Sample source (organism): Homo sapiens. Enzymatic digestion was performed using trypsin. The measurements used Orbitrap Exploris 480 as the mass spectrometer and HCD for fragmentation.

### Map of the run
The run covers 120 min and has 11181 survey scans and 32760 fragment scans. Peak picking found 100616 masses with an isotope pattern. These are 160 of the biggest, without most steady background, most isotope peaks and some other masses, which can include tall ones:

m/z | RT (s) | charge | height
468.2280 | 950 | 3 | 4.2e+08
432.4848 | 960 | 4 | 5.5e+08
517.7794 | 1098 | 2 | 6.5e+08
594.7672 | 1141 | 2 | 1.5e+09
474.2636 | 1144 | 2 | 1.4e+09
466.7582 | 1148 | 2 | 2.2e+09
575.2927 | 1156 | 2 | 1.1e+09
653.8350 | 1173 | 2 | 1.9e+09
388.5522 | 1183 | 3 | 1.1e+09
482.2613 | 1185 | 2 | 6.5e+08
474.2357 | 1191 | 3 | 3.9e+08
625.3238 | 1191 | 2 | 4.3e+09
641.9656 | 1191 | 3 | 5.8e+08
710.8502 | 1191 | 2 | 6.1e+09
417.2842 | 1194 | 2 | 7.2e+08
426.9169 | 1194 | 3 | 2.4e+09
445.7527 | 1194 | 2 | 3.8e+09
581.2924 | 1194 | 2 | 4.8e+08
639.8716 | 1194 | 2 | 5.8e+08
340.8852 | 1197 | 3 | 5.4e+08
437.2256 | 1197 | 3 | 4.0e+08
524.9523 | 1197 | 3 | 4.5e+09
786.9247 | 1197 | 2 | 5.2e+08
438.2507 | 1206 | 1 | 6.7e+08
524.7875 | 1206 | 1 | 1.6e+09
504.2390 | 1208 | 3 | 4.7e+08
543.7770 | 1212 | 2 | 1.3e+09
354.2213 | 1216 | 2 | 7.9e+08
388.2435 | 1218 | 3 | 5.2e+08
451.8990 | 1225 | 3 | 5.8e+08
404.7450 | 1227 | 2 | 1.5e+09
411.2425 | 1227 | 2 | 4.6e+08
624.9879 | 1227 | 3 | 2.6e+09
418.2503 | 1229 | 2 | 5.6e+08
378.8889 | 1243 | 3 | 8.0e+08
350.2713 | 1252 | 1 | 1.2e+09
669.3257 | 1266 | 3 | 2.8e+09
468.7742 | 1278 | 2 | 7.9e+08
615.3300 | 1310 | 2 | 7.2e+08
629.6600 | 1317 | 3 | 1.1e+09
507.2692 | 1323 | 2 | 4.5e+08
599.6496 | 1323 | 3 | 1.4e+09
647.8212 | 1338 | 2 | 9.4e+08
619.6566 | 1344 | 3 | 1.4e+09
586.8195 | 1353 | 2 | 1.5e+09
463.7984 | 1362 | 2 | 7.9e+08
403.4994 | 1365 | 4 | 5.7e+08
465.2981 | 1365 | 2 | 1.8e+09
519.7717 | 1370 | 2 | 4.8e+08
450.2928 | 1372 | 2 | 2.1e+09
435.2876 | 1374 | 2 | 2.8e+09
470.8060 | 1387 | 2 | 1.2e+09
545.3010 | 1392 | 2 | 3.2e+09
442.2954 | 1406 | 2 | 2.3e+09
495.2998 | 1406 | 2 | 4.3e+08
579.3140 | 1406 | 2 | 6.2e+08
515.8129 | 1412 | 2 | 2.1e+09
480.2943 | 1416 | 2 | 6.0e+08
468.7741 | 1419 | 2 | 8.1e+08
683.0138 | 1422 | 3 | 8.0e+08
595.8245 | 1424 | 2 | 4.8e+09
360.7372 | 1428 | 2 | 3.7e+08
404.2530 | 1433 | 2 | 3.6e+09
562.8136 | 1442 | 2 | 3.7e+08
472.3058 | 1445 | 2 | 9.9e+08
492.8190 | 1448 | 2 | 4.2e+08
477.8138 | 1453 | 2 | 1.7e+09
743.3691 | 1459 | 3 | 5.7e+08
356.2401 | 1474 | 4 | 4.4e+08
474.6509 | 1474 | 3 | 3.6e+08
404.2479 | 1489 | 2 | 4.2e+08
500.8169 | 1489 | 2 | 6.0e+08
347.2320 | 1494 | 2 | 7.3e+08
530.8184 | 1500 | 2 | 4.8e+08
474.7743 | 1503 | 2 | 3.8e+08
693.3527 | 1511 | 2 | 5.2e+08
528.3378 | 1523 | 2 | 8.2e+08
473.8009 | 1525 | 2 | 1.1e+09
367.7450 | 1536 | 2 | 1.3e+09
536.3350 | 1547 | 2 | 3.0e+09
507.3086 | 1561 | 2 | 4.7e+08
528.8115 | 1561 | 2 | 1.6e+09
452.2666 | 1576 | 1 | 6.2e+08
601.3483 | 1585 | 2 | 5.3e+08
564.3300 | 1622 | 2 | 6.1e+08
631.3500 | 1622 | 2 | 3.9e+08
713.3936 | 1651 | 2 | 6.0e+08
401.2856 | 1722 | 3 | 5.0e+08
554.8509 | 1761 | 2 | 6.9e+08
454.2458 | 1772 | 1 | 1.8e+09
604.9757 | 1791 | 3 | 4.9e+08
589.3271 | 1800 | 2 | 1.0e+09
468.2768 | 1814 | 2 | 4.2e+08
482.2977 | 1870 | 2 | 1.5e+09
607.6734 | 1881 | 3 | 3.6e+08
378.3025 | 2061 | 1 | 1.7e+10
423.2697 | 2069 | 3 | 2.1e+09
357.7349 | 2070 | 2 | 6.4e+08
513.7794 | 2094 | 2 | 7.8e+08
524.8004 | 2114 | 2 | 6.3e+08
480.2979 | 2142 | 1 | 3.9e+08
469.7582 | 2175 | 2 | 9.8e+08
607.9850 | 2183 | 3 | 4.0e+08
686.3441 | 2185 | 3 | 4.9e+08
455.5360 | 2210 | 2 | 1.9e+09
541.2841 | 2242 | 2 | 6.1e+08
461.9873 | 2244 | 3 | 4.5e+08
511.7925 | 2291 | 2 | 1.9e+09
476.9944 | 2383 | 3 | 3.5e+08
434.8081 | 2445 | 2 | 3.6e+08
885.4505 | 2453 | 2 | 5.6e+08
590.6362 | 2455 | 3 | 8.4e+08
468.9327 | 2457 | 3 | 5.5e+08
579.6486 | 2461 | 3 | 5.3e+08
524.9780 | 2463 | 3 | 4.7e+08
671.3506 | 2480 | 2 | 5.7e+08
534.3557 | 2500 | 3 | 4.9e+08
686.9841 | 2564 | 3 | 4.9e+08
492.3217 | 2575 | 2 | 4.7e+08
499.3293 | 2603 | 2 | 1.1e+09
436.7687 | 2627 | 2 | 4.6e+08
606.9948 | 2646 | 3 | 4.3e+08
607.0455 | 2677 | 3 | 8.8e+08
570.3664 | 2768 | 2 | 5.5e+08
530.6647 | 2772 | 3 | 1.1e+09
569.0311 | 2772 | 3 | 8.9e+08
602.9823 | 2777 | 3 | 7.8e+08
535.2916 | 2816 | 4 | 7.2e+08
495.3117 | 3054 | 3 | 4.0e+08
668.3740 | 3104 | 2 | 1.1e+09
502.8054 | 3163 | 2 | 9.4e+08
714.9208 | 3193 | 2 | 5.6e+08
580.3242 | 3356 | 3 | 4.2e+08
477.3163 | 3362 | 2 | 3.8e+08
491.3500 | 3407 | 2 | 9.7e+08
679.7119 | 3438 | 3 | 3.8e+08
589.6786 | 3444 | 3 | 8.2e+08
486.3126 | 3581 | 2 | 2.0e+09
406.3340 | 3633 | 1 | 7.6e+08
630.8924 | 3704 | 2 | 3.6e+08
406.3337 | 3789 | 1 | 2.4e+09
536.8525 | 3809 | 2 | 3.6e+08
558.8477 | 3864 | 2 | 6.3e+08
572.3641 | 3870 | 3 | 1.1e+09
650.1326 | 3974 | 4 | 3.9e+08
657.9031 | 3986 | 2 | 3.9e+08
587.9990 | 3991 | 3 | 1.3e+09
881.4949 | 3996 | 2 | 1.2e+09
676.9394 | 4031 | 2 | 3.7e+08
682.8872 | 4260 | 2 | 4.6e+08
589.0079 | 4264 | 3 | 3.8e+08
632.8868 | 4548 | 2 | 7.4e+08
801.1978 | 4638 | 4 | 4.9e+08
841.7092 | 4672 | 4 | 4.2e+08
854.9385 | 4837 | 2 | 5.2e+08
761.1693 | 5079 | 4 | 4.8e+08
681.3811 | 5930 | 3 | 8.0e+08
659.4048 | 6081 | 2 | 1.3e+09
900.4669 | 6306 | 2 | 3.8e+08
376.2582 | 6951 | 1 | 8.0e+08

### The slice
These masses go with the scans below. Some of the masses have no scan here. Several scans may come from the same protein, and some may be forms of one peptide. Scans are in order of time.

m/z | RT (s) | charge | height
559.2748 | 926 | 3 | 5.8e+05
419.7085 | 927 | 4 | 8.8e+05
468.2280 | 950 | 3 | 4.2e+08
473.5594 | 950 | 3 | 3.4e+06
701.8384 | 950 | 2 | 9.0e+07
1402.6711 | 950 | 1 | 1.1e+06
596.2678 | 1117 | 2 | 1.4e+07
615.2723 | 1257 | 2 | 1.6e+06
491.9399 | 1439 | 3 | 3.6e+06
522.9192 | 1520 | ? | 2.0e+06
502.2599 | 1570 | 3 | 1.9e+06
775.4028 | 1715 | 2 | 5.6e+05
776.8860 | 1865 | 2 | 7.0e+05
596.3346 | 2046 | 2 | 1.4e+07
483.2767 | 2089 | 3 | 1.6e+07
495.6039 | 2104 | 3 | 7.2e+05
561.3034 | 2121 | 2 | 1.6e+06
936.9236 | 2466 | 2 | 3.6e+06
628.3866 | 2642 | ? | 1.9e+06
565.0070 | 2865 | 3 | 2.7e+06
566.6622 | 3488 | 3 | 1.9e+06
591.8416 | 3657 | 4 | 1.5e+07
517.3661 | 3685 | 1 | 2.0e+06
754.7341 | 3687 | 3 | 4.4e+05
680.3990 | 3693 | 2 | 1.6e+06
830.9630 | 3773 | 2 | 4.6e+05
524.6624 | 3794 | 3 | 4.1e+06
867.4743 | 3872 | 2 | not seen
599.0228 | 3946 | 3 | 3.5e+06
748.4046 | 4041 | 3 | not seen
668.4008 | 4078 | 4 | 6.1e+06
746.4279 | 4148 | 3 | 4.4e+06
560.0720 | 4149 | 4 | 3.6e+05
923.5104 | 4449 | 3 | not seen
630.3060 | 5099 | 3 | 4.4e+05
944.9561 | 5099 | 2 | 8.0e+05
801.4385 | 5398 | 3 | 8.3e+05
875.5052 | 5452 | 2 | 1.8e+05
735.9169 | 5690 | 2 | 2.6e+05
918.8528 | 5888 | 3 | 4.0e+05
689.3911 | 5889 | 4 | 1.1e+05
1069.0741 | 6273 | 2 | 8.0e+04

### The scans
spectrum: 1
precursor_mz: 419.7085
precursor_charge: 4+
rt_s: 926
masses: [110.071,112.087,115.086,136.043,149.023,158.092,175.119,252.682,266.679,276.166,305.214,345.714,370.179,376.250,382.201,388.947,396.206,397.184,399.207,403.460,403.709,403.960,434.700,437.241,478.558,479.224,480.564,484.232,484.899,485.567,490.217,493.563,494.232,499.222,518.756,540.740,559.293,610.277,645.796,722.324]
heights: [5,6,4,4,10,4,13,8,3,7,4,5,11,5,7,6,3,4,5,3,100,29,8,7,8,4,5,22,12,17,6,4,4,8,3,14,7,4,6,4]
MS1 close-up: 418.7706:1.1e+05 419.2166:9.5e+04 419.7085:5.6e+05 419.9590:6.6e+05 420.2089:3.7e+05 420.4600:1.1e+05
Sequences that fit:
  [TMTpro]-ARM[Oxidation]EEM[Dioxidation]GSRTR, probability 0.90
Source protein: Apolipoprotein E (APOE, P02649)
Peak labels: 112.087 = imm(R-NH3); 158.092 = y1-NH3; 175.119 = y1; 266.679 = b2++; 276.166 = y2; 305.214 = tag ion; 370.179 = y6++; 376.250 = b1; 396.206 = b4-NH3++; 403.709 = precursor-CH4SO++++; 403.960 = precursor-CH4SO++++ 13C; 434.700 = y7++; 490.217 = y8-H2O++; 499.222 = y8++; 559.293 = y5-NH3; 722.324 = y6-NH3

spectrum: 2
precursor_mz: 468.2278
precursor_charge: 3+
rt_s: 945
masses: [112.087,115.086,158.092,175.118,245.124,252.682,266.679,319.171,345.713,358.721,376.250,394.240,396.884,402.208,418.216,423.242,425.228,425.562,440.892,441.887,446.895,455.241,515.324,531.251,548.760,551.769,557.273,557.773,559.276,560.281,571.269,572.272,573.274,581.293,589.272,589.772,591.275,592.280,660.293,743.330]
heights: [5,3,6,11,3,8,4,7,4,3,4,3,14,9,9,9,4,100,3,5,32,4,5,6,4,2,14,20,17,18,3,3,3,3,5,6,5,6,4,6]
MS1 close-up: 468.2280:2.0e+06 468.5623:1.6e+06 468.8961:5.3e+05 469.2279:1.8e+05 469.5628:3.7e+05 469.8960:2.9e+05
Compared with scan 1, the neutral mass is about 273.14 Da lighter. Shared peaks include scan 1's b1, b2++ and y1.
Sequences that fit:
  [TMTpro]-ARM[Oxidation]EEM[Oxidation]GSR, probability 0.90
Source protein: Apolipoprotein E (APOE, P02649)
Peak labels: 112.087 = imm(R-NH3); 158.092 = y1-NH3; 175.118 = y1; 245.124 = y2-NH3; 266.679 = b2++; 319.171 = y3; 376.250 = b1; 402.208 = y4-CH4SO; 446.895 = precursor-CH4SO+++; 515.324 = b2-NH3; 531.251 = y5-CH4SO; 571.269 = b7++; 660.293 = y6-CH4SO

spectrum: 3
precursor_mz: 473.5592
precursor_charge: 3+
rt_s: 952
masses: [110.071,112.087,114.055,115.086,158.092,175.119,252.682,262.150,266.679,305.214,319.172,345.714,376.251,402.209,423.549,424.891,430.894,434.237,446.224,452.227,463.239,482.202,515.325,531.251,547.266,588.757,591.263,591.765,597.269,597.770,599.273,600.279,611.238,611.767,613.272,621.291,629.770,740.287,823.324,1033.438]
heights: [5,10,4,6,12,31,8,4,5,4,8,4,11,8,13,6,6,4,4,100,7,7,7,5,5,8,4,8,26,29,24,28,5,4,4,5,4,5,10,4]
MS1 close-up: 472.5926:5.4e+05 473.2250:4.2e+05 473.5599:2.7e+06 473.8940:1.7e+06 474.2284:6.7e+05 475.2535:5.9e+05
Against scan 2, this peptide measures about 15.99 Da heavier. The peaks in common include that scan's b1, b2++, y1 and y3.
Sequences that fit:
  [TMTpro]-ARM[Oxidation]EEM[Dioxidation]GSR, probability 0.90
Source protein: Apolipoprotein E (APOE, P02649)
Peak labels: 112.087 = imm(R-NH3); 158.092 = y1-NH3; 175.119 = y1; 262.150 = y2; 266.679 = b2++; 305.214 = tag ion; 319.172 = y3; 376.251 = b1; 452.227 = precursor-CH4SO+++; 482.202 = y4; 515.325 = b2-NH3; 611.238 = y5; 740.287 = y6; 823.324 = y7-CH4SO

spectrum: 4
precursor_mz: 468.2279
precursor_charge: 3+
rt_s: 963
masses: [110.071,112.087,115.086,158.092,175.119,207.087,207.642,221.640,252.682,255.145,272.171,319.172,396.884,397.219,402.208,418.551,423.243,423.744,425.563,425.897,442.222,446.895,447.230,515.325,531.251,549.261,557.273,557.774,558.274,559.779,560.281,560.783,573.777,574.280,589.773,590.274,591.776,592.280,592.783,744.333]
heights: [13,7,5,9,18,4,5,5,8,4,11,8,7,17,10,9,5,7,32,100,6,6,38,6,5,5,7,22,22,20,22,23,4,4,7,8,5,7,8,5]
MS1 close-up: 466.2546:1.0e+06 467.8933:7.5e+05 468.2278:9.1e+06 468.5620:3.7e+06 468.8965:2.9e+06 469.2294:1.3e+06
Sequences that fit:
  [TMTpro]-ARM[Oxidation]EEM[Oxidation]GSR, probability 0.90
Source protein: Apolipoprotein E (APOE, P02649)
Peak labels: 112.087 = imm(R-NH3); 158.092 = y1-NH3; 175.119 = y1; 319.172 = y3; 402.208 = y4-CH4SO; 446.895 = precursor-CH4SO+++; 515.325 = b2-NH3; 531.251 = y5-CH4SO

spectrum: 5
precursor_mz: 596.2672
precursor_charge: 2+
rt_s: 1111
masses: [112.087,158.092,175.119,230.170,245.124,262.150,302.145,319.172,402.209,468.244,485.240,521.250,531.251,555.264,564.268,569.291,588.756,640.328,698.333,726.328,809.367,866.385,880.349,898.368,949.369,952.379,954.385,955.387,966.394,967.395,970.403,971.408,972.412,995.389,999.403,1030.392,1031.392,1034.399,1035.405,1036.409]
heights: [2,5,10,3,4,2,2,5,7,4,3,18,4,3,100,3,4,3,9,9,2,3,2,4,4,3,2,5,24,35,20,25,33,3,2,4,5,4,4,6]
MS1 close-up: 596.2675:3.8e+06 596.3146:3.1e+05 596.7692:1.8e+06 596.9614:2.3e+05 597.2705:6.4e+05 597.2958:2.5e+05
Sequences that fit:
  [TMTpro]-M[Dioxidation]EEM[Oxidation]GSR, probability 0.40
Source protein: Apolipoprotein E (APOE, P02649), if the peptide is right
Peak labels: 112.087 = imm(R-NH3); 158.092 = y1-NH3; 175.119 = y1; 245.124 = y2-NH3; 262.150 = y2; 302.145 = y3-NH3; 319.172 = y3; 402.209 = y4-CH4SO; 468.244 = b1; 531.251 = y5-CH4SO; 564.268 = precursor-CH4SO++; 569.291 = a2; 698.333 = a3; 726.328 = b3; 809.367 = b4-CH4SO; 866.385 = b5-CH4SO; 999.403 = b6-H2O

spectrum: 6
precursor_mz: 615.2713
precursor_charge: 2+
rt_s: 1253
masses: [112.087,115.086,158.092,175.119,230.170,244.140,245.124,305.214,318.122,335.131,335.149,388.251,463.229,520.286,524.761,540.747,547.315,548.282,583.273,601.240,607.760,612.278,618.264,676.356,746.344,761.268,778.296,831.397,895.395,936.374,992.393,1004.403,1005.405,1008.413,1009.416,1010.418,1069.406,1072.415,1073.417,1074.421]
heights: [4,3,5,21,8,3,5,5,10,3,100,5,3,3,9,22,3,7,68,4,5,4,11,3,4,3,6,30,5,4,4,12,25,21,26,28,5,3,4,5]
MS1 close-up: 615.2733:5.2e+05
Sequences that fit:
  [TMTpro]-M[Oxidation]C[Carbamidomethyl]PADC[Carbamidomethyl]R, probability 0.98
Source protein: Tenascin-X (TNXB, P22105)
Peak labels: 112.087 = imm(R-NH3); 158.092 = y1-NH3; 175.119 = y1; 305.214 = tag ion; 318.122 = y2-NH3; 335.149 = y2; 548.282 = b2-CH4SO; 583.273 = precursor-CH4SO++; 601.240 = y5-NH3; 612.278 = b2; 618.264 = y5; 761.268 = y6-NH3; 778.296 = y6; 831.397 = b5-CH4SO; 895.395 = b5

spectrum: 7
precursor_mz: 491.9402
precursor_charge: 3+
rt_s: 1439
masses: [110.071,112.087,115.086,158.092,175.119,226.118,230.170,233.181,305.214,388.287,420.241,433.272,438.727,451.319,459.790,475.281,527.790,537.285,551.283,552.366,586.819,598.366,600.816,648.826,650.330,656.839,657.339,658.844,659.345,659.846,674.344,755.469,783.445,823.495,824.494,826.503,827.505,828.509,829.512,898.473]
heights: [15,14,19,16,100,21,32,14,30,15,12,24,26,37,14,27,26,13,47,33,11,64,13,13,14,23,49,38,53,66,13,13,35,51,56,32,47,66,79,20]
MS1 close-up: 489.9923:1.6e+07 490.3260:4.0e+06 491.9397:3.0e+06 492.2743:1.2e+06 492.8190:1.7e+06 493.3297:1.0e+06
Sequences that fit:
  [TMTpro]-DRDGQPQVVR, probability 0.99
Source protein: Tenascin-X (TNXB, P22105)
Peak labels: 112.087 = imm(R-NH3); 158.092 = y1-NH3; 175.119 = y1; 305.214 = tag ion; 420.241 = b1; 438.727 = b5++; 527.790 = y9++; 551.283 = b7++; 598.366 = y5; 600.816 = b8++; 674.344 = b3-NH3; 783.445 = y7; 898.473 = y8

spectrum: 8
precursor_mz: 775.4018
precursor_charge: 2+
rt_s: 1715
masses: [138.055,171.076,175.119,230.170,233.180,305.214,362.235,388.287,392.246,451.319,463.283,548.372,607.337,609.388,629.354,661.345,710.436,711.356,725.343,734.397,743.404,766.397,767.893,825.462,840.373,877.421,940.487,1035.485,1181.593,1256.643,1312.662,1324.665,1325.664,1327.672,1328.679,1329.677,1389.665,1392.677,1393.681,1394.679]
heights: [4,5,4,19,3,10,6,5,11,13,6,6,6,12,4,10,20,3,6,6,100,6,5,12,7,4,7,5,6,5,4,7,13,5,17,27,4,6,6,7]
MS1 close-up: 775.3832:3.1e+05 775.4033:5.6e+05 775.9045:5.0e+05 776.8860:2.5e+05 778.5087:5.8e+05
Sequences that fit:
  [TMTpro]-SAM[Oxidation]DDTGTK[TMTpro], probability 0.99
Source protein: Tenascin-X (TNXB, P22105)
Peak labels: 305.214 = tag ion; 392.246 = b1; 451.319 = y1; 463.283 = b2; 609.388 = y3; 661.345 = b4-CH4SO; 710.436 = y4; 725.343 = b4; 743.404 = precursor-CH4SO++; 766.397 = precursor-H2O++; 825.462 = y5; 840.373 = b5; 877.421 = b6-CH4SO; 940.487 = y6; 1035.485 = b8-CH4SO

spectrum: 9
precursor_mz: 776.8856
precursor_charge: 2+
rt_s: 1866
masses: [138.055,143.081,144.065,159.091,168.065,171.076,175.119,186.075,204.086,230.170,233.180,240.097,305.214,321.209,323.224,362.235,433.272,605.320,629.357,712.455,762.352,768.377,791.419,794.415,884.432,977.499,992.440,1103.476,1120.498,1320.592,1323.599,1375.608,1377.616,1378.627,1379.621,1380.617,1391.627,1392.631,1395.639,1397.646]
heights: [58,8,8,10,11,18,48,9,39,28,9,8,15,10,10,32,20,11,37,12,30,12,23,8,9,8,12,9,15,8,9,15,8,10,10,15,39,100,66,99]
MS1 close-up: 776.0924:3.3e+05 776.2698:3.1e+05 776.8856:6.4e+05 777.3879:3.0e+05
Sequences that fit:
  [TMTpro]-QQTEWQSGQ[Deamidated]R, probability 0.60
  [TMTpro]-QQTEWQ[Deamidated]SGQR, probability 0.35
Source protein: Apolipoprotein E (APOE, P02649)
Peak labels, assuming the first: 159.091 = imm(W); 175.119 = y1; 305.214 = tag ion; 433.272 = b1; 762.352 = y6; 768.377 = precursor-NH3++; 791.419 = b4; 977.499 = b5; 992.440 = y8; 1103.476 = y9-NH3; 1120.498 = y9

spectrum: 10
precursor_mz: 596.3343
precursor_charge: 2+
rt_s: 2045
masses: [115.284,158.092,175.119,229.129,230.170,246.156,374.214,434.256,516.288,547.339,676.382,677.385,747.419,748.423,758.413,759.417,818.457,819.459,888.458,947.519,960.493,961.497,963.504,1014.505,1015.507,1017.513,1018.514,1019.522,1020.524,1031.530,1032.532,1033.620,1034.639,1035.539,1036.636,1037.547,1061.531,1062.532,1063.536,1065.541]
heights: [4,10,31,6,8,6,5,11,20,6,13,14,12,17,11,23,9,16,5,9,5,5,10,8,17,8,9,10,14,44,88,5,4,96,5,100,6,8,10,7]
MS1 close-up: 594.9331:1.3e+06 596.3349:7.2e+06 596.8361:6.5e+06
Sequences that fit:
  [TMTpro]-ELQ[Deamidated]AAQAR, probability 0.99
Source protein: Apolipoprotein E (APOE, P02649) (or a close relative)
Peak labels: 158.092 = y1-NH3; 175.119 = y1; 229.129 = y2-NH3; 246.156 = y2; 374.214 = y3; 434.256 = b1; 516.288 = y5; 547.339 = b2; 676.382 = b3; 747.419 = b4; 758.413 = y7; 818.457 = b5

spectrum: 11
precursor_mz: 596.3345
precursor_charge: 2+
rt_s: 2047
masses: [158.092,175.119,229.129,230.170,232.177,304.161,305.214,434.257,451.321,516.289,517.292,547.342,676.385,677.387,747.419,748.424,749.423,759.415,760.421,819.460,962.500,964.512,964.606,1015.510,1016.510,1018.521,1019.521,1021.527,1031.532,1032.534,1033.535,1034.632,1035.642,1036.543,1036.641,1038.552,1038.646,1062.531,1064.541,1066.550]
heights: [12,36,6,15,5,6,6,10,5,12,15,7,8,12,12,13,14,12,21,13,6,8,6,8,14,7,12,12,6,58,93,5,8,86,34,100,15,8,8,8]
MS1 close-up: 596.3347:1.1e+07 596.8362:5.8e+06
Same precursor as scan 10 and at about the same time. The peaks in common include scan 10's b1, b2, b3, b4, y1 and y5.
Sequences that fit:
  [TMTpro]-ELQ[Deamidated]AAQAR, probability 0.80
Source protein: Apolipoprotein E (APOE, P02649) (or a close relative), if the peptide is right
Peak labels: 158.092 = y1-NH3; 175.119 = y1; 229.129 = y2-NH3; 305.214 = tag ion; 434.257 = b1; 516.289 = y5; 547.342 = b2; 676.385 = b3; 747.419 = b4

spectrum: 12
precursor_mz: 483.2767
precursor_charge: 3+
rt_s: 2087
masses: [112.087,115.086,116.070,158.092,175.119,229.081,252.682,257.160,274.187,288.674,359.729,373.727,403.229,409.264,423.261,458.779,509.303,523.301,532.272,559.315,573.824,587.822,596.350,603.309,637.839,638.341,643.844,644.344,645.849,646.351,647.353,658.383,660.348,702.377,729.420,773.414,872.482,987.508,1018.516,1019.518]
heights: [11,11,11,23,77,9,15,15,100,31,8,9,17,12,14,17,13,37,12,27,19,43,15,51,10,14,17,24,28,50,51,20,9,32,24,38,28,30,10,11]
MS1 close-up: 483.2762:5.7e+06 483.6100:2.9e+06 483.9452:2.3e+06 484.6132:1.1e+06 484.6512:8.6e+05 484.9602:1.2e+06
Sequences that fit:
  [TMTpro]-RDVAVAEEVR, probability 0.99
Source protein: Filamin-binding LIM protein 1 (FBLIM1, Q8WUP2)
Peak labels: 112.087 = imm(R-NH3); 158.092 = y1-NH3; 175.119 = y1; 257.160 = y2-NH3; 274.187 = y2; 288.674 = b2++; 373.727 = b4++; 403.229 = y3; 423.261 = b5++; 458.779 = b6++; 523.301 = b7++; 532.272 = y4; 559.315 = b2-NH3; 587.822 = b8++; 603.309 = y5; 658.383 = b3-NH3; 702.377 = y6; 729.420 = b4-NH3; 773.414 = y7; 872.482 = y8; 987.508 = y9

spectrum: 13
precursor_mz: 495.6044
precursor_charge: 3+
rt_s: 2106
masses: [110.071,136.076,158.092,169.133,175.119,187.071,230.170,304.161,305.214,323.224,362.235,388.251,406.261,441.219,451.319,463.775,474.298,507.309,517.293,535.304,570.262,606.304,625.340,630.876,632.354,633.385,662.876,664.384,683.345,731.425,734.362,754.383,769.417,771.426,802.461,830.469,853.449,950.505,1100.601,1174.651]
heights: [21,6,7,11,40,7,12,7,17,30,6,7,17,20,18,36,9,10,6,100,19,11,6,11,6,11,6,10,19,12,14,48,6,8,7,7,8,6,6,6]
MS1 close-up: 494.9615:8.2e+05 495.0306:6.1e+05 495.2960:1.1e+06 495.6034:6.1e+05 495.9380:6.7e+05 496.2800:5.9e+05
Sequences that fit:
  [TMTpro]-TEPVALEHER, probability 0.99
Source protein: Lysophosphatidylserine lipase ABHD12 (ABHD12, Q8N2K0)
Peak labels: 110.071 = imm(H); 158.092 = y1-NH3; 175.119 = y1; 304.161 = y2; 305.214 = tag ion; 406.261 = b1; 441.219 = y3; 507.309 = a2; 517.293 = b2-H2O; 535.304 = b2; 570.262 = y4; 632.354 = b3; 683.345 = y5; 731.425 = b4; 754.383 = y6; 802.461 = b5; 853.449 = y7; 950.505 = y8

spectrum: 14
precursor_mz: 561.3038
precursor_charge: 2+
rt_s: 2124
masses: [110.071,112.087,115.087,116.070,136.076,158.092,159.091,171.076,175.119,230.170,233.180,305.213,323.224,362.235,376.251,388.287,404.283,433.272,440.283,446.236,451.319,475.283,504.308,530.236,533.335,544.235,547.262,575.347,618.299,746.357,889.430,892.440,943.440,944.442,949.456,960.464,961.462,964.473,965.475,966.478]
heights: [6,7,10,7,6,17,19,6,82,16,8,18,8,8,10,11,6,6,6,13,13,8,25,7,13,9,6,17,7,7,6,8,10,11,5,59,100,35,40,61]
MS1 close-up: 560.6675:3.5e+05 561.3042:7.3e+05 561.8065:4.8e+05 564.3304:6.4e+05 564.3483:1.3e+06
Sequences that fit:
  [TMTpro]-AQAWGER, probability 0.98
Source protein: Apolipoprotein E (APOE, P02649)
Peak labels: 112.087 = imm(R-NH3); 158.092 = y1-NH3; 159.091 = imm(W); 175.119 = y1; 305.213 = tag ion; 376.251 = b1; 504.308 = b2; 530.236 = y4-NH3; 547.262 = y4; 575.347 = b3; 618.299 = y5; 746.357 = y6

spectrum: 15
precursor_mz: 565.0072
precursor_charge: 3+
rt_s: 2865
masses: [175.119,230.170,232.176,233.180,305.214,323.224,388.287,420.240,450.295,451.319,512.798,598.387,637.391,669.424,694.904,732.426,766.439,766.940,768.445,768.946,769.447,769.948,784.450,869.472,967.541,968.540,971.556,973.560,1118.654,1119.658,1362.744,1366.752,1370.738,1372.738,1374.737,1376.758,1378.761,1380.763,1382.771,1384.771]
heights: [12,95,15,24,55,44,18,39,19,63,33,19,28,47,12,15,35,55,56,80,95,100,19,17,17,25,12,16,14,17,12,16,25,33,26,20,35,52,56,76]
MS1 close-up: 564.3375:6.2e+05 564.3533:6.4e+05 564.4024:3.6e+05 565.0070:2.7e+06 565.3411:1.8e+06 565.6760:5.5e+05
Sequences that fit:
  [TMTpro]-DGK[TMTpro]DAFK[TMTpro], probability 0.99
Source protein: Filamin-binding LIM protein 1 (FBLIM1, Q8WUP2)
Peak labels: 305.214 = tag ion; 420.240 = b1; 451.319 = y1; 512.798 = b4++; 598.387 = y2; 637.391 = y6++; 669.424 = y3; 766.439 = y4-H2O; 784.450 = y4

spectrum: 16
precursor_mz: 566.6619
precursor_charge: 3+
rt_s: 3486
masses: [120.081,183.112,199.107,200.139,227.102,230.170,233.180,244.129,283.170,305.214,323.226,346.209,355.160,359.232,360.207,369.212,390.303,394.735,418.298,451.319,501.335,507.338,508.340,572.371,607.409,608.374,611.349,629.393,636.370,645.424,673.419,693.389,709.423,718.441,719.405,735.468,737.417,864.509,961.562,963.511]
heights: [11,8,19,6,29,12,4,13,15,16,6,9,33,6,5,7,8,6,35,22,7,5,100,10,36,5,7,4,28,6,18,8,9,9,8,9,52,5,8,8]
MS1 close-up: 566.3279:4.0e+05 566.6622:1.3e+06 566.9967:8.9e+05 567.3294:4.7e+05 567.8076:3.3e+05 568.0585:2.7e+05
Sequences that fit:
  [TMTpro]-IM[Oxidation]ATPEQVGK[TMTpro], probability 0.99
Source protein: X-ray repair cross-complementing protein 6 (XRCC6, P12956)
Peak labels: 199.107 = internal TP; 227.102 = internal PE; 305.214 = tag ion; 355.160 = internal PEQ; 390.303 = a1; 418.298 = b1; 451.319 = y1; 501.335 = b2-CH4SO; 508.340 = y2; 572.371 = b3-CH4SO; 607.409 = y3; 608.374 = a3; 636.370 = b3; 673.419 = b4-CH4SO; 709.423 = a4; 718.441 = y4-NH3; 719.405 = b4-H2O; 735.468 = y4; 737.417 = b4; 864.509 = y5; 961.562 = y6; 963.511 = b6

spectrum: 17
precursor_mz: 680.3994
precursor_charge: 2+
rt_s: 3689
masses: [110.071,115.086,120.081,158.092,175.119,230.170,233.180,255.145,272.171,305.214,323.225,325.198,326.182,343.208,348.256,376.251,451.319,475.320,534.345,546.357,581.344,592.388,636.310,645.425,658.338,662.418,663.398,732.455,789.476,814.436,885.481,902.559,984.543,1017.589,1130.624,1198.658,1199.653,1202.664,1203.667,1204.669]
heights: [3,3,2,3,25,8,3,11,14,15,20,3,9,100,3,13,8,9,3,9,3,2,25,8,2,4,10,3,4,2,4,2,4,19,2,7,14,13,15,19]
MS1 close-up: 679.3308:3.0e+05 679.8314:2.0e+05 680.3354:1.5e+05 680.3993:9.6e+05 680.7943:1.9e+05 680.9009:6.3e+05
Sequences that fit:
  [TMTpro]-AVAVSGLDPAR, probability 0.99
Source protein: Tenascin-X (TNXB, P22105)
Peak labels: 158.092 = y1-NH3; 175.119 = y1; 305.214 = tag ion; 325.198 = y3-H2O; 326.182 = y3-NH3; 343.208 = y3; 348.256 = a1; 376.251 = b1; 475.320 = b2; 546.357 = b3; 645.425 = b4; 732.455 = b5; 789.476 = b6; 814.436 = y8; 885.481 = y9; 902.559 = b7; 984.543 = y10; 1017.589 = b8

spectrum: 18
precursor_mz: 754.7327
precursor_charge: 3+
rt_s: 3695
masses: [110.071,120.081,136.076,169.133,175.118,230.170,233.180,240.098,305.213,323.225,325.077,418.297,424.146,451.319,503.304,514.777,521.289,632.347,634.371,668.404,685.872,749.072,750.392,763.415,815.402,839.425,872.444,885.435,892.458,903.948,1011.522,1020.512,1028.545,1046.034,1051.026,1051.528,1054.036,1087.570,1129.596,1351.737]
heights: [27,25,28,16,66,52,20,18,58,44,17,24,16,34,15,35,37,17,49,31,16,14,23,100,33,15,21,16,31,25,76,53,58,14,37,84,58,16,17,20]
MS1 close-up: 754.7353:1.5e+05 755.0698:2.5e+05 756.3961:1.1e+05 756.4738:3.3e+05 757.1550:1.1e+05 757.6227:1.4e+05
Sequences that fit:
  [TMTpro]-SELEEQLTPVAEETRAR, probability 0.99
Source protein: Apolipoprotein E (APOE, P02649)
Peak labels: 175.118 = y1; 305.213 = tag ion; 503.304 = y4; 514.777 = y9++; 521.289 = b2; 632.347 = y5; 634.371 = b3; 685.872 = y12++; 750.392 = y13++; 763.415 = b4; 815.402 = y7-NH3; 892.458 = b5; 1011.522 = y9-NH3; 1020.512 = b6; 1028.545 = y9; 1129.596 = y10

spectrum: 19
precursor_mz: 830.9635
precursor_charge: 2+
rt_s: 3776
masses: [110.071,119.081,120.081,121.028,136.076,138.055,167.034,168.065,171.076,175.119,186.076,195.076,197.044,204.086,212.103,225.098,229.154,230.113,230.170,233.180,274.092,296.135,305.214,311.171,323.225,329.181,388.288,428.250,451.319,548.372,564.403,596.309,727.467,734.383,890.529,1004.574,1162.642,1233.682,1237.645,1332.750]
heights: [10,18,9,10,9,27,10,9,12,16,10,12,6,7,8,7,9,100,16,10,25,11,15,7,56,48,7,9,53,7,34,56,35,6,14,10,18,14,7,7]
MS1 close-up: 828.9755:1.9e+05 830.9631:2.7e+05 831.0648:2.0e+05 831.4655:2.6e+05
Sequences that fit:
  TQVVAGTNYYIK[TMTpro], probability 0.99
Source protein: Cystatin-A (CSTA, P01040)
Peak labels: 136.076 = imm(Y); 212.103 = b2-H2O; 230.113 = b2; 305.214 = tag ion; 311.171 = b3-H2O; 329.181 = b3; 428.250 = b4; 451.319 = y1; 564.403 = y2; 727.467 = y3; 890.529 = y4; 1004.574 = y5; 1162.642 = y7; 1233.682 = y8; 1332.750 = y9

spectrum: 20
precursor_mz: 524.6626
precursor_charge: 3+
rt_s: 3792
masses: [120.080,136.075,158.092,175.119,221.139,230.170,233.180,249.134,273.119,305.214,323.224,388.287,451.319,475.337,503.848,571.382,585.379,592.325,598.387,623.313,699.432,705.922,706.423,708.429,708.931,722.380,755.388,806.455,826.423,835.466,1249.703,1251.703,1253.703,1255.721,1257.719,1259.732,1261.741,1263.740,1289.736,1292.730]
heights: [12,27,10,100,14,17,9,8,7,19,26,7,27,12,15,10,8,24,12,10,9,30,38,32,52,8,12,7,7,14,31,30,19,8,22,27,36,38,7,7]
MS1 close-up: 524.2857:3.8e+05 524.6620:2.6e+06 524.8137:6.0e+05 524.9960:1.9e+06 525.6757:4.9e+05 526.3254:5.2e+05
Sequences that fit:
  [TMTpro]-K[TMTpro]LVGYLDR, probability 0.99
Source protein: Prosaposin (PSAP, P07602)
Peak labels: 136.075 = imm(Y); 158.092 = y1-NH3; 175.119 = y1; 273.119 = y2-NH3; 305.214 = tag ion; 475.337 = b3++; 503.848 = b4++; 585.379 = b5++; 623.313 = y5; 699.432 = b7++; 722.380 = y6; 835.466 = y7

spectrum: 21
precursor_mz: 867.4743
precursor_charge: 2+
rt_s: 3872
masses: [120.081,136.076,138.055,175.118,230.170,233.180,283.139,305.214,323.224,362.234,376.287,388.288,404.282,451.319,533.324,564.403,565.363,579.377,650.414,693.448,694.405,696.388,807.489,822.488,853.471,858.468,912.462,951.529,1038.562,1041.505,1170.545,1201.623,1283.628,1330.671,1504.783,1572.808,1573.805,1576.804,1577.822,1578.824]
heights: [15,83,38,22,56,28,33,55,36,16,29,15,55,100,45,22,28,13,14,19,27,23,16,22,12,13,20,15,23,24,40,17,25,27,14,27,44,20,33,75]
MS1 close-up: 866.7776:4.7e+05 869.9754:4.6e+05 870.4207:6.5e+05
Sequences that fit:
  [TMTpro]-VEYSEEELK[TMTpro], probability 0.99
Source protein: X-ray repair cross-complementing protein 6 (XRCC6, P12956)
Peak labels: 136.076 = imm(Y); 305.214 = tag ion; 376.287 = a1; 404.282 = b1; 451.319 = y1; 533.324 = b2; 564.403 = y2; 693.448 = y3; 696.388 = b3; 822.488 = y4; 858.468 = precursor-H2O++; 912.462 = b5; 951.529 = y5; 1038.562 = y6; 1041.505 = b6; 1170.545 = b7; 1201.623 = y7; 1283.628 = b8; 1330.671 = y8

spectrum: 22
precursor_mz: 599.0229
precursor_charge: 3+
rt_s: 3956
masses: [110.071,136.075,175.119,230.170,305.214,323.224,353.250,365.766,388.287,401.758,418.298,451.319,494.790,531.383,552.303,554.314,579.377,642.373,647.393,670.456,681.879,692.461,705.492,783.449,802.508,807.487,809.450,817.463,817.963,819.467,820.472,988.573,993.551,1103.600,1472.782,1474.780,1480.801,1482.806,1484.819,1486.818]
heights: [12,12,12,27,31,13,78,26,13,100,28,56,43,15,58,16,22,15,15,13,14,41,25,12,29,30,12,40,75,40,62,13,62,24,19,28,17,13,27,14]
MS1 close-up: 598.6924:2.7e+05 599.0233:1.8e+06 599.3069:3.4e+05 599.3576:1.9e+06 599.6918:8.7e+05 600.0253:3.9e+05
Sequences that fit:
  [TMTpro]-LLRDADDLQK[TMTpro], probability 0.99
Source protein: Apolipoprotein E (APOE, P02649)
Peak labels: 305.214 = tag ion; 401.758 = b4++; 418.298 = b1; 451.319 = y1; 494.790 = b6++; 531.383 = b2; 552.303 = b7++; 579.377 = y2; 670.456 = b3-NH3; 692.461 = y3; 802.508 = b4; 807.487 = y4; 988.573 = b6; 993.551 = y6; 1103.600 = b7

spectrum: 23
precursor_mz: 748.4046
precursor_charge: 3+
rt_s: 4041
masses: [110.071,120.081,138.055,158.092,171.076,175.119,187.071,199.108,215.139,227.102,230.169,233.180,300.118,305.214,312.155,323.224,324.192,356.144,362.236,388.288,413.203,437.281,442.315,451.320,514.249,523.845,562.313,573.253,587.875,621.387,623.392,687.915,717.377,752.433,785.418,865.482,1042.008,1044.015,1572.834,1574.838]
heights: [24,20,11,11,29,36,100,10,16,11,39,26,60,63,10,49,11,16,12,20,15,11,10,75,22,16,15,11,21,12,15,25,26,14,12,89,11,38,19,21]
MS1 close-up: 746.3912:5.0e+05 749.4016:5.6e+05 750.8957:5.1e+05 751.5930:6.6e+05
Sequences that fit:
  [Acetyl]-AGELTPEEEAQYK[TMTpro]K[TMTpro], probability 0.99
Source protein: Calmodulin-like protein 5 (CALML5, Q9NZT1), a common contaminant
Peak labels: 171.076 = b2; 300.118 = b3; 305.214 = tag ion; 356.144 = internal PEE; 413.203 = b4; 442.315 = y2++; 451.320 = y1; 514.249 = b5; 523.845 = y3++; 587.875 = y4++; 623.392 = y5++; 687.915 = y6++; 752.433 = y7++; 865.482 = y9++

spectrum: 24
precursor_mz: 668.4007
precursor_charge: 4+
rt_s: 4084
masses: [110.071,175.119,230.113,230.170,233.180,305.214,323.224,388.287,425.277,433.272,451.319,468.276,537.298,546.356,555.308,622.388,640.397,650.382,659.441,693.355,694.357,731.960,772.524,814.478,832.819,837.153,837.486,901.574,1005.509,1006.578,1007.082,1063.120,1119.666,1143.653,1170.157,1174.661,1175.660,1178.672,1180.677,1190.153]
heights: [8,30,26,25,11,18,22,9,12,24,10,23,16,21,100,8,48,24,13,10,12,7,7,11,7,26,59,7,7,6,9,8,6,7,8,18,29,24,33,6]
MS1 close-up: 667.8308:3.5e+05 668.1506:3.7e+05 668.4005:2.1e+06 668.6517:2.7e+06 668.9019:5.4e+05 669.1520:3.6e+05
Sequences that fit:
  [TMTpro]-QIILEK[TMTpro]EETEELK[TMTpro]R, probability 0.99
Source protein: X-ray repair cross-complementing protein 6 (XRCC6, P12956)
Peak labels: 175.119 = y1; 305.214 = tag ion; 425.277 = y4++; 433.272 = b1; 546.356 = b2; 659.441 = b3; 731.960 = b7++; 772.524 = b4; 901.574 = b5; 1006.578 = y11++; 1007.082 = y11++ 13C; 1063.120 = y12++; 1119.666 = y13++

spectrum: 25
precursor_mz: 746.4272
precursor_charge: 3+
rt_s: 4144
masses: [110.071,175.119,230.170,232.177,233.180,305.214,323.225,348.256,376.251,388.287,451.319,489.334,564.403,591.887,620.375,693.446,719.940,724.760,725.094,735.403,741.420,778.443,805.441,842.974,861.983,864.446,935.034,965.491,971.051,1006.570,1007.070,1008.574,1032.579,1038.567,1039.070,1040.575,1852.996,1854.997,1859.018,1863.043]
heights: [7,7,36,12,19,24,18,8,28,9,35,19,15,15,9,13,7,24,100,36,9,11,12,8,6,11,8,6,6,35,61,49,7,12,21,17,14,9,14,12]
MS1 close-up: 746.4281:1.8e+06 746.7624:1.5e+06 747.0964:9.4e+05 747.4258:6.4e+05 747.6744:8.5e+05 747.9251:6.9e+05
Sequences that fit:
  [TMTpro]-ALMDETM[Oxidation]K[TMTpro]ELK[TMTpro], probability 0.99
Source protein: Apolipoprotein E (APOE, P02649)
Peak labels: 305.214 = tag ion; 348.256 = a1; 376.251 = b1; 451.319 = y1; 489.334 = b2; 564.403 = y2; 620.375 = b3; 693.446 = y3; 725.094 = precursor-CH4SO+++; 735.403 = b4; 864.446 = b5; 965.491 = b6

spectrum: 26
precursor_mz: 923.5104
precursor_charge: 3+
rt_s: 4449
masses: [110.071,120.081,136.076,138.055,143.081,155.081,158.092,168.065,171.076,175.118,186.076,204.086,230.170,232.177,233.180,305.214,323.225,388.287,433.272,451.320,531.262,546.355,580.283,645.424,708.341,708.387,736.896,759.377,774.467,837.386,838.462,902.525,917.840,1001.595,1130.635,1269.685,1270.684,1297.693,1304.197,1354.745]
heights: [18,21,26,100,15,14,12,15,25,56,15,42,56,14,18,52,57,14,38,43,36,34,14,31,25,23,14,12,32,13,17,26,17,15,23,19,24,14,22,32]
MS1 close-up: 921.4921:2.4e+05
Sequences that fit:
  [TMTpro]-QLVEQVEQIQK[TMTpro]EQNYQR, probability 0.99
Source protein: Transmembrane emp24 domain-containing protein 9 (TMED9, Q9BVK6)
Peak labels: 136.076 = imm(Y); 158.092 = y1-NH3; 175.118 = y1; 305.214 = tag ion; 433.272 = b1; 546.355 = b2; 580.283 = y4; 645.424 = b3; 708.341 = y5; 774.467 = b4; 837.386 = y6; 902.525 = b5; 917.840 = precursor-NH3+++; 1001.595 = b6; 1130.635 = b7; 1269.685 = y7; 1270.684 = y7 13C; 1297.693 = b16++; 1354.745 = b9-NH3

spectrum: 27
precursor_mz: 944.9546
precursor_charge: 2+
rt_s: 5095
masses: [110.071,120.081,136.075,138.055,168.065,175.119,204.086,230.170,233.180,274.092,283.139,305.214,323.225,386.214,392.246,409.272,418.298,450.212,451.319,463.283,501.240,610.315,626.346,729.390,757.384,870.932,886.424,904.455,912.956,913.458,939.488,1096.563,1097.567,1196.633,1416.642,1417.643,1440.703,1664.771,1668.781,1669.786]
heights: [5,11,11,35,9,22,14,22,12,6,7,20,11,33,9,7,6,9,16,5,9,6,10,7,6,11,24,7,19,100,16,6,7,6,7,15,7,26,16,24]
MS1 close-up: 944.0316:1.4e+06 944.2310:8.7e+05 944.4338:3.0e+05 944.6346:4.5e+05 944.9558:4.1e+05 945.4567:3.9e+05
Sequences that fit:
  [TMTpro]-SW[Dioxidation]FEPLVEDM[Oxidation]QR, probability 0.90
Source protein: Apolipoprotein E (APOE, P02649)
Peak labels: 120.081 = imm(F); 175.119 = y1; 305.214 = tag ion; 386.214 = y3-CH4SO; 392.246 = b1; 450.212 = y3; 501.240 = y4-CH4SO; 610.315 = b2; 729.390 = a3; 757.384 = b3; 886.424 = b4; 912.956 = precursor-CH4SO++; 939.488 = y8-CH4SO; 1096.563 = b6; 1097.567 = b6 13C

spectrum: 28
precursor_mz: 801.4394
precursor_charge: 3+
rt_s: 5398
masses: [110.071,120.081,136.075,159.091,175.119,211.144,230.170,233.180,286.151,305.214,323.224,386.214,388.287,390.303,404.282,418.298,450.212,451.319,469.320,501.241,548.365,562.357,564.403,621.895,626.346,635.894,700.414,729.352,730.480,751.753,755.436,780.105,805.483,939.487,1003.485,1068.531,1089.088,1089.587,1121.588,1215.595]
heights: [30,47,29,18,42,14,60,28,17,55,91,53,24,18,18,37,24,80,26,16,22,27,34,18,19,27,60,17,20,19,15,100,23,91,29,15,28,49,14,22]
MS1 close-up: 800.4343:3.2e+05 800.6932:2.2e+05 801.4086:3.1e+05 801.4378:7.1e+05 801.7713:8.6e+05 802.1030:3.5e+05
Sequences that fit:
  [TMTpro]-LK[TMTpro]SWFEPLVEDM[Oxidation]QR, probability 0.99
Source protein: Apolipoprotein E (APOE, P02649)
Peak labels: 120.081 = imm(F); 159.091 = imm(W); 175.119 = y1; 286.151 = y2-NH3; 305.214 = tag ion; 386.214 = y3-CH4SO; 390.303 = a1; 418.298 = b1; 450.212 = y3; 469.320 = b3++; 501.241 = y4-CH4SO; 562.357 = b4++; 635.894 = b5++; 700.414 = b6++; 729.352 = y6-CH4SO; 780.105 = precursor-CH4SO+++; 805.483 = b8++; 939.487 = y8-CH4SO; 1003.485 = y8; 1068.531 = y9-CH4SO; 1215.595 = y10-CH4SO

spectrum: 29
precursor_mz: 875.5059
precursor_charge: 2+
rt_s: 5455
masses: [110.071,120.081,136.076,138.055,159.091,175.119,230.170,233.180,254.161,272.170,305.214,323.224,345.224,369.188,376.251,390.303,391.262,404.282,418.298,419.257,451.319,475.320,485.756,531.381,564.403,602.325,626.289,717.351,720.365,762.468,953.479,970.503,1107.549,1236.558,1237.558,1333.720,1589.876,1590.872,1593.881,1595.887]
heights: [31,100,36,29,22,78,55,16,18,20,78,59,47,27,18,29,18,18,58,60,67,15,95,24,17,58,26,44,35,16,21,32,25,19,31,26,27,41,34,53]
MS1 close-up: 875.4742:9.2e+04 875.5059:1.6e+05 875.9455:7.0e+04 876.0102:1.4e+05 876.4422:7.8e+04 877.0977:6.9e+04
Sequences that fit:
  [TMTpro]-ILISGLEPSTPYR, probability 0.90
Source protein: Tenascin-X (TNXB, P22105) (or a close relative)
Peak labels: 136.076 = imm(Y); 175.119 = y1; 305.214 = tag ion; 390.303 = a1; 418.298 = b1; 531.381 = b2; 720.365 = y6

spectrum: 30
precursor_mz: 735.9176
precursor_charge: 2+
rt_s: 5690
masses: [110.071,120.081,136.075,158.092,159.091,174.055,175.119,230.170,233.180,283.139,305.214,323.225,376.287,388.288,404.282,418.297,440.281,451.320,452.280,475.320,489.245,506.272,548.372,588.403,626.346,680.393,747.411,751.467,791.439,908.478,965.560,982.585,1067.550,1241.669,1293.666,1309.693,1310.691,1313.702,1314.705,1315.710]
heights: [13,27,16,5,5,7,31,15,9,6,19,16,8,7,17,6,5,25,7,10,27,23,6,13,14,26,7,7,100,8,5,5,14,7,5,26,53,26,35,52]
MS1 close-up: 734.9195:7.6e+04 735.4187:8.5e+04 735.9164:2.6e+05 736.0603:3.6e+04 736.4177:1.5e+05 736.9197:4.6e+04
Sequences that fit:
  [TMTpro]-VALYVDW[Dioxidation]IR, probability 0.90
Source protein: Myeloblastin (PRTN3, P24158)
Peak labels: 136.075 = imm(Y); 158.092 = y1-NH3; 159.091 = imm(W); 175.119 = y1; 305.214 = tag ion; 376.287 = a1; 404.282 = b1; 475.320 = b2; 489.245 = y3-NH3; 506.272 = y3; 588.403 = b3; 751.467 = b4; 965.560 = b6; 1067.550 = y8

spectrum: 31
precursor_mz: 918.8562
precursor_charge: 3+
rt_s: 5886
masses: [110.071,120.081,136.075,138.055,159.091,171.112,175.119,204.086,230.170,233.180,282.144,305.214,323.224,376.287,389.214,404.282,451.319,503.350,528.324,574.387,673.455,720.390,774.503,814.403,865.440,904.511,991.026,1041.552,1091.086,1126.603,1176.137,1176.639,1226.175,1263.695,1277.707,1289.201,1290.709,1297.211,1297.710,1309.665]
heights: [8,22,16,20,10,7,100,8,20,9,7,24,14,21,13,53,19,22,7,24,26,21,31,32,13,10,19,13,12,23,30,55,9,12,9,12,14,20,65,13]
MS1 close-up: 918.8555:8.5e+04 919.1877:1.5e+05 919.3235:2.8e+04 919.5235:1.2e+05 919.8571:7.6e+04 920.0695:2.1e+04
Sequences that fit:
  [TMTpro]-VVAVTPTTLELGWLRPQAEVDR, probability 0.90
Source protein: Tenascin-X (TNXB, P22105)
Peak labels: 159.091 = imm(W); 171.112 = internal VA; 175.119 = y1; 305.214 = tag ion; 376.287 = a1; 389.214 = y3; 404.282 = b1; 503.350 = b2; 574.387 = b3; 673.455 = b4; 720.390 = y12++; 774.503 = b5; 814.403 = y7; 991.026 = y17++; 1041.552 = y18++; 1091.086 = y19++; 1126.603 = y20++; 1176.137 = y21++; 1176.639 = y21++ 13C; 1290.709 = b21++; 1309.665 = y11-NH3

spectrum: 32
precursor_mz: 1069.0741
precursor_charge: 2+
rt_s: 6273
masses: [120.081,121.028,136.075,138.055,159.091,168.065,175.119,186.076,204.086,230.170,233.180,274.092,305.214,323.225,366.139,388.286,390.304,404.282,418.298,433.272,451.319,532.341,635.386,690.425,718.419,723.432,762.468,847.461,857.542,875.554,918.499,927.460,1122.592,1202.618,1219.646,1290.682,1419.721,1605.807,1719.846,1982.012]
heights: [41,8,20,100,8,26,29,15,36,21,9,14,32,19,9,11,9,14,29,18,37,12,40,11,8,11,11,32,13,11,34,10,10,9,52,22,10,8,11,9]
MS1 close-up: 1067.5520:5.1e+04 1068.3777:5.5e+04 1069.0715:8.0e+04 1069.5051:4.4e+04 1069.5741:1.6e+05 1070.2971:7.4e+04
Sequences that fit:
  [TMTpro]-LNWEAPPGAFDSFLLR, probability 0.99
Source protein: Tenascin-X (TNXB, P22105) (or a close relative)
Peak labels: 120.081 = imm(F); 159.091 = imm(W); 175.119 = y1; 305.214 = tag ion; 390.304 = a1; 418.298 = b1; 532.341 = b2; 635.386 = y5; 690.425 = a3; 718.419 = b3; 847.461 = b4; 918.499 = b5; 1122.592 = y10; 1202.618 = y11-NH3; 1219.646 = y11; 1290.682 = y12; 1419.721 = y13; 1605.807 = y14; 1719.846 = y15

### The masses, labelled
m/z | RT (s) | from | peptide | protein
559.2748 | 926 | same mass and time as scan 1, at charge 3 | [TMTpro]-ARM[Oxidation]EEM[Dioxidation]GSRTR | APOE
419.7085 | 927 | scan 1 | [TMTpro]-ARM[Oxidation]EEM[Dioxidation]GSRTR | APOE
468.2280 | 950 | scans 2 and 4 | [TMTpro]-ARM[Oxidation]EEM[Oxidation]GSR | APOE
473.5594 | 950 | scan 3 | [TMTpro]-ARM[Oxidation]EEM[Dioxidation]GSR | APOE
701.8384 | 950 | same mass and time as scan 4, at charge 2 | [TMTpro]-ARM[Oxidation]EEM[Oxidation]GSR | APOE
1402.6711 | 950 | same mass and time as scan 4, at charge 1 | [TMTpro]-ARM[Oxidation]EEM[Oxidation]GSR | APOE
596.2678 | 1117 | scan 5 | [TMTpro]-M[Dioxidation]EEM[Oxidation]GSR (only a guess) | APOE, if the peptide is right
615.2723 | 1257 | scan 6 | [TMTpro]-M[Oxidation]C[Carbamidomethyl]PADC[Carbamidomethyl]R | TNXB
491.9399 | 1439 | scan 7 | [TMTpro]-DRDGQPQVVR | TNXB
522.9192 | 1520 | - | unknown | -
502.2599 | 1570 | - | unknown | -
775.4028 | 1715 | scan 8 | [TMTpro]-SAM[Oxidation]DDTGTK[TMTpro] | TNXB
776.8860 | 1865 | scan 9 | [TMTpro]-QQTEWQSGQ[Deamidated]R (site uncertain) | APOE
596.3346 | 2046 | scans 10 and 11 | [TMTpro]-ELQ[Deamidated]AAQAR | APOE (or a close relative)
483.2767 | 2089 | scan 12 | [TMTpro]-RDVAVAEEVR | FBLIM1
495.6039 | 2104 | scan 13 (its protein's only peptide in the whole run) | [TMTpro]-TEPVALEHER | ABHD12 (rests on one peptide)
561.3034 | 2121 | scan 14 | [TMTpro]-AQAWGER | APOE
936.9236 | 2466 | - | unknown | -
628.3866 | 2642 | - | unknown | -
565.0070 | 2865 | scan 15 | [TMTpro]-DGK[TMTpro]DAFK[TMTpro] | FBLIM1
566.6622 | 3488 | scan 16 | [TMTpro]-IM[Oxidation]ATPEQVGK[TMTpro] | XRCC6
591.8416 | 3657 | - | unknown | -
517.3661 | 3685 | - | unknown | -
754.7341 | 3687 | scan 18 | [TMTpro]-SELEEQLTPVAEETRAR | APOE
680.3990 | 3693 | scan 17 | [TMTpro]-AVAVSGLDPAR | TNXB
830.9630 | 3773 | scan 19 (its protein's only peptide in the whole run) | TQVVAGTNYYIK[TMTpro] | CSTA (rests on one peptide)
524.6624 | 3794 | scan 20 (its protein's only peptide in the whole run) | [TMTpro]-K[TMTpro]LVGYLDR | PSAP (rests on one peptide)
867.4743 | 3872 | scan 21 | [TMTpro]-VEYSEEELK[TMTpro] | XRCC6
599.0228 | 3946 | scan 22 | [TMTpro]-LLRDADDLQK[TMTpro] | APOE
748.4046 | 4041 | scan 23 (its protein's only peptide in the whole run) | [Acetyl]-AGELTPEEEAQYK[TMTpro]K[TMTpro] | CALML5, a contaminant (rests on one peptide)
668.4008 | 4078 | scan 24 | [TMTpro]-QIILEK[TMTpro]EETEELK[TMTpro]R | XRCC6
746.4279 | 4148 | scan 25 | [TMTpro]-ALMDETM[Oxidation]K[TMTpro]ELK[TMTpro] | APOE
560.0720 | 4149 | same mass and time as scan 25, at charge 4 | [TMTpro]-ALMDETM[Oxidation]K[TMTpro]ELK[TMTpro] | APOE
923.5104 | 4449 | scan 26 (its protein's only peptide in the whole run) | [TMTpro]-QLVEQVEQIQK[TMTpro]EQNYQR | TMED9 (rests on one peptide)
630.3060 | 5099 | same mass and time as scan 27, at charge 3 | [TMTpro]-SW[Dioxidation]FEPLVEDM[Oxidation]QR | APOE
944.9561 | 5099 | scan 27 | [TMTpro]-SW[Dioxidation]FEPLVEDM[Oxidation]QR | APOE
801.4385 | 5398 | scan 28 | [TMTpro]-LK[TMTpro]SWFEPLVEDM[Oxidation]QR | APOE
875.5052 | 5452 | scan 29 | [TMTpro]-ILISGLEPSTPYR | TNXB (or a close relative)
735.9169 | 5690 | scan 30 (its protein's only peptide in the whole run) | [TMTpro]-VALYVDW[Dioxidation]IR | PRTN3 (rests on one peptide)
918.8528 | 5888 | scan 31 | [TMTpro]-VVAVTPTTLELGWLRPQAEVDR | TNXB
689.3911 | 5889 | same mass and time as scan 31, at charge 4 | [TMTpro]-VVAVTPTTLELGWLRPQAEVDR | TNXB
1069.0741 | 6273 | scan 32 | [TMTpro]-LNWEAPPGAFDSFLLR | TNXB (or a close relative)

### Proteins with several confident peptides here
- Scans 1, 2, 3, 4, 9, 10, 14, 18, 22, 25, 27 and 28: 10 peptides of Apolipoprotein E (APOE, P02649). These scans cover residues 34-43, 80-90, 94-110, 114-121, 166-175, 225-231, 234-244 and 279-292 of its 317 residues. 1 of the peptides could also come from a close relative. Scans 5 and 11 may belong here too.
- Scans 6, 7, 8, 17, 29, 31 and 32: 7 peptides of Tenascin-X (TNXB, P22105). These scans cover residues 651-657, 848-869, 1763-1771, 3202-3211, 3314-3324, 3609-3621 and 3673-3688 of its 4244 residues. 2 of the peptides could also come from a close relative.
- Scans 12 and 15: 2 peptides of Filamin-binding LIM protein 1 (FBLIM1, Q8WUP2). These scans cover residues 22-31 and 314-320 of its 373 residues.
- Scans 16, 21 and 24: 3 peptides of X-ray repair cross-complementing protein 6 (XRCC6, P12956). These scans cover residues 326-339, 452-461 and 557-565 of its 609 residues.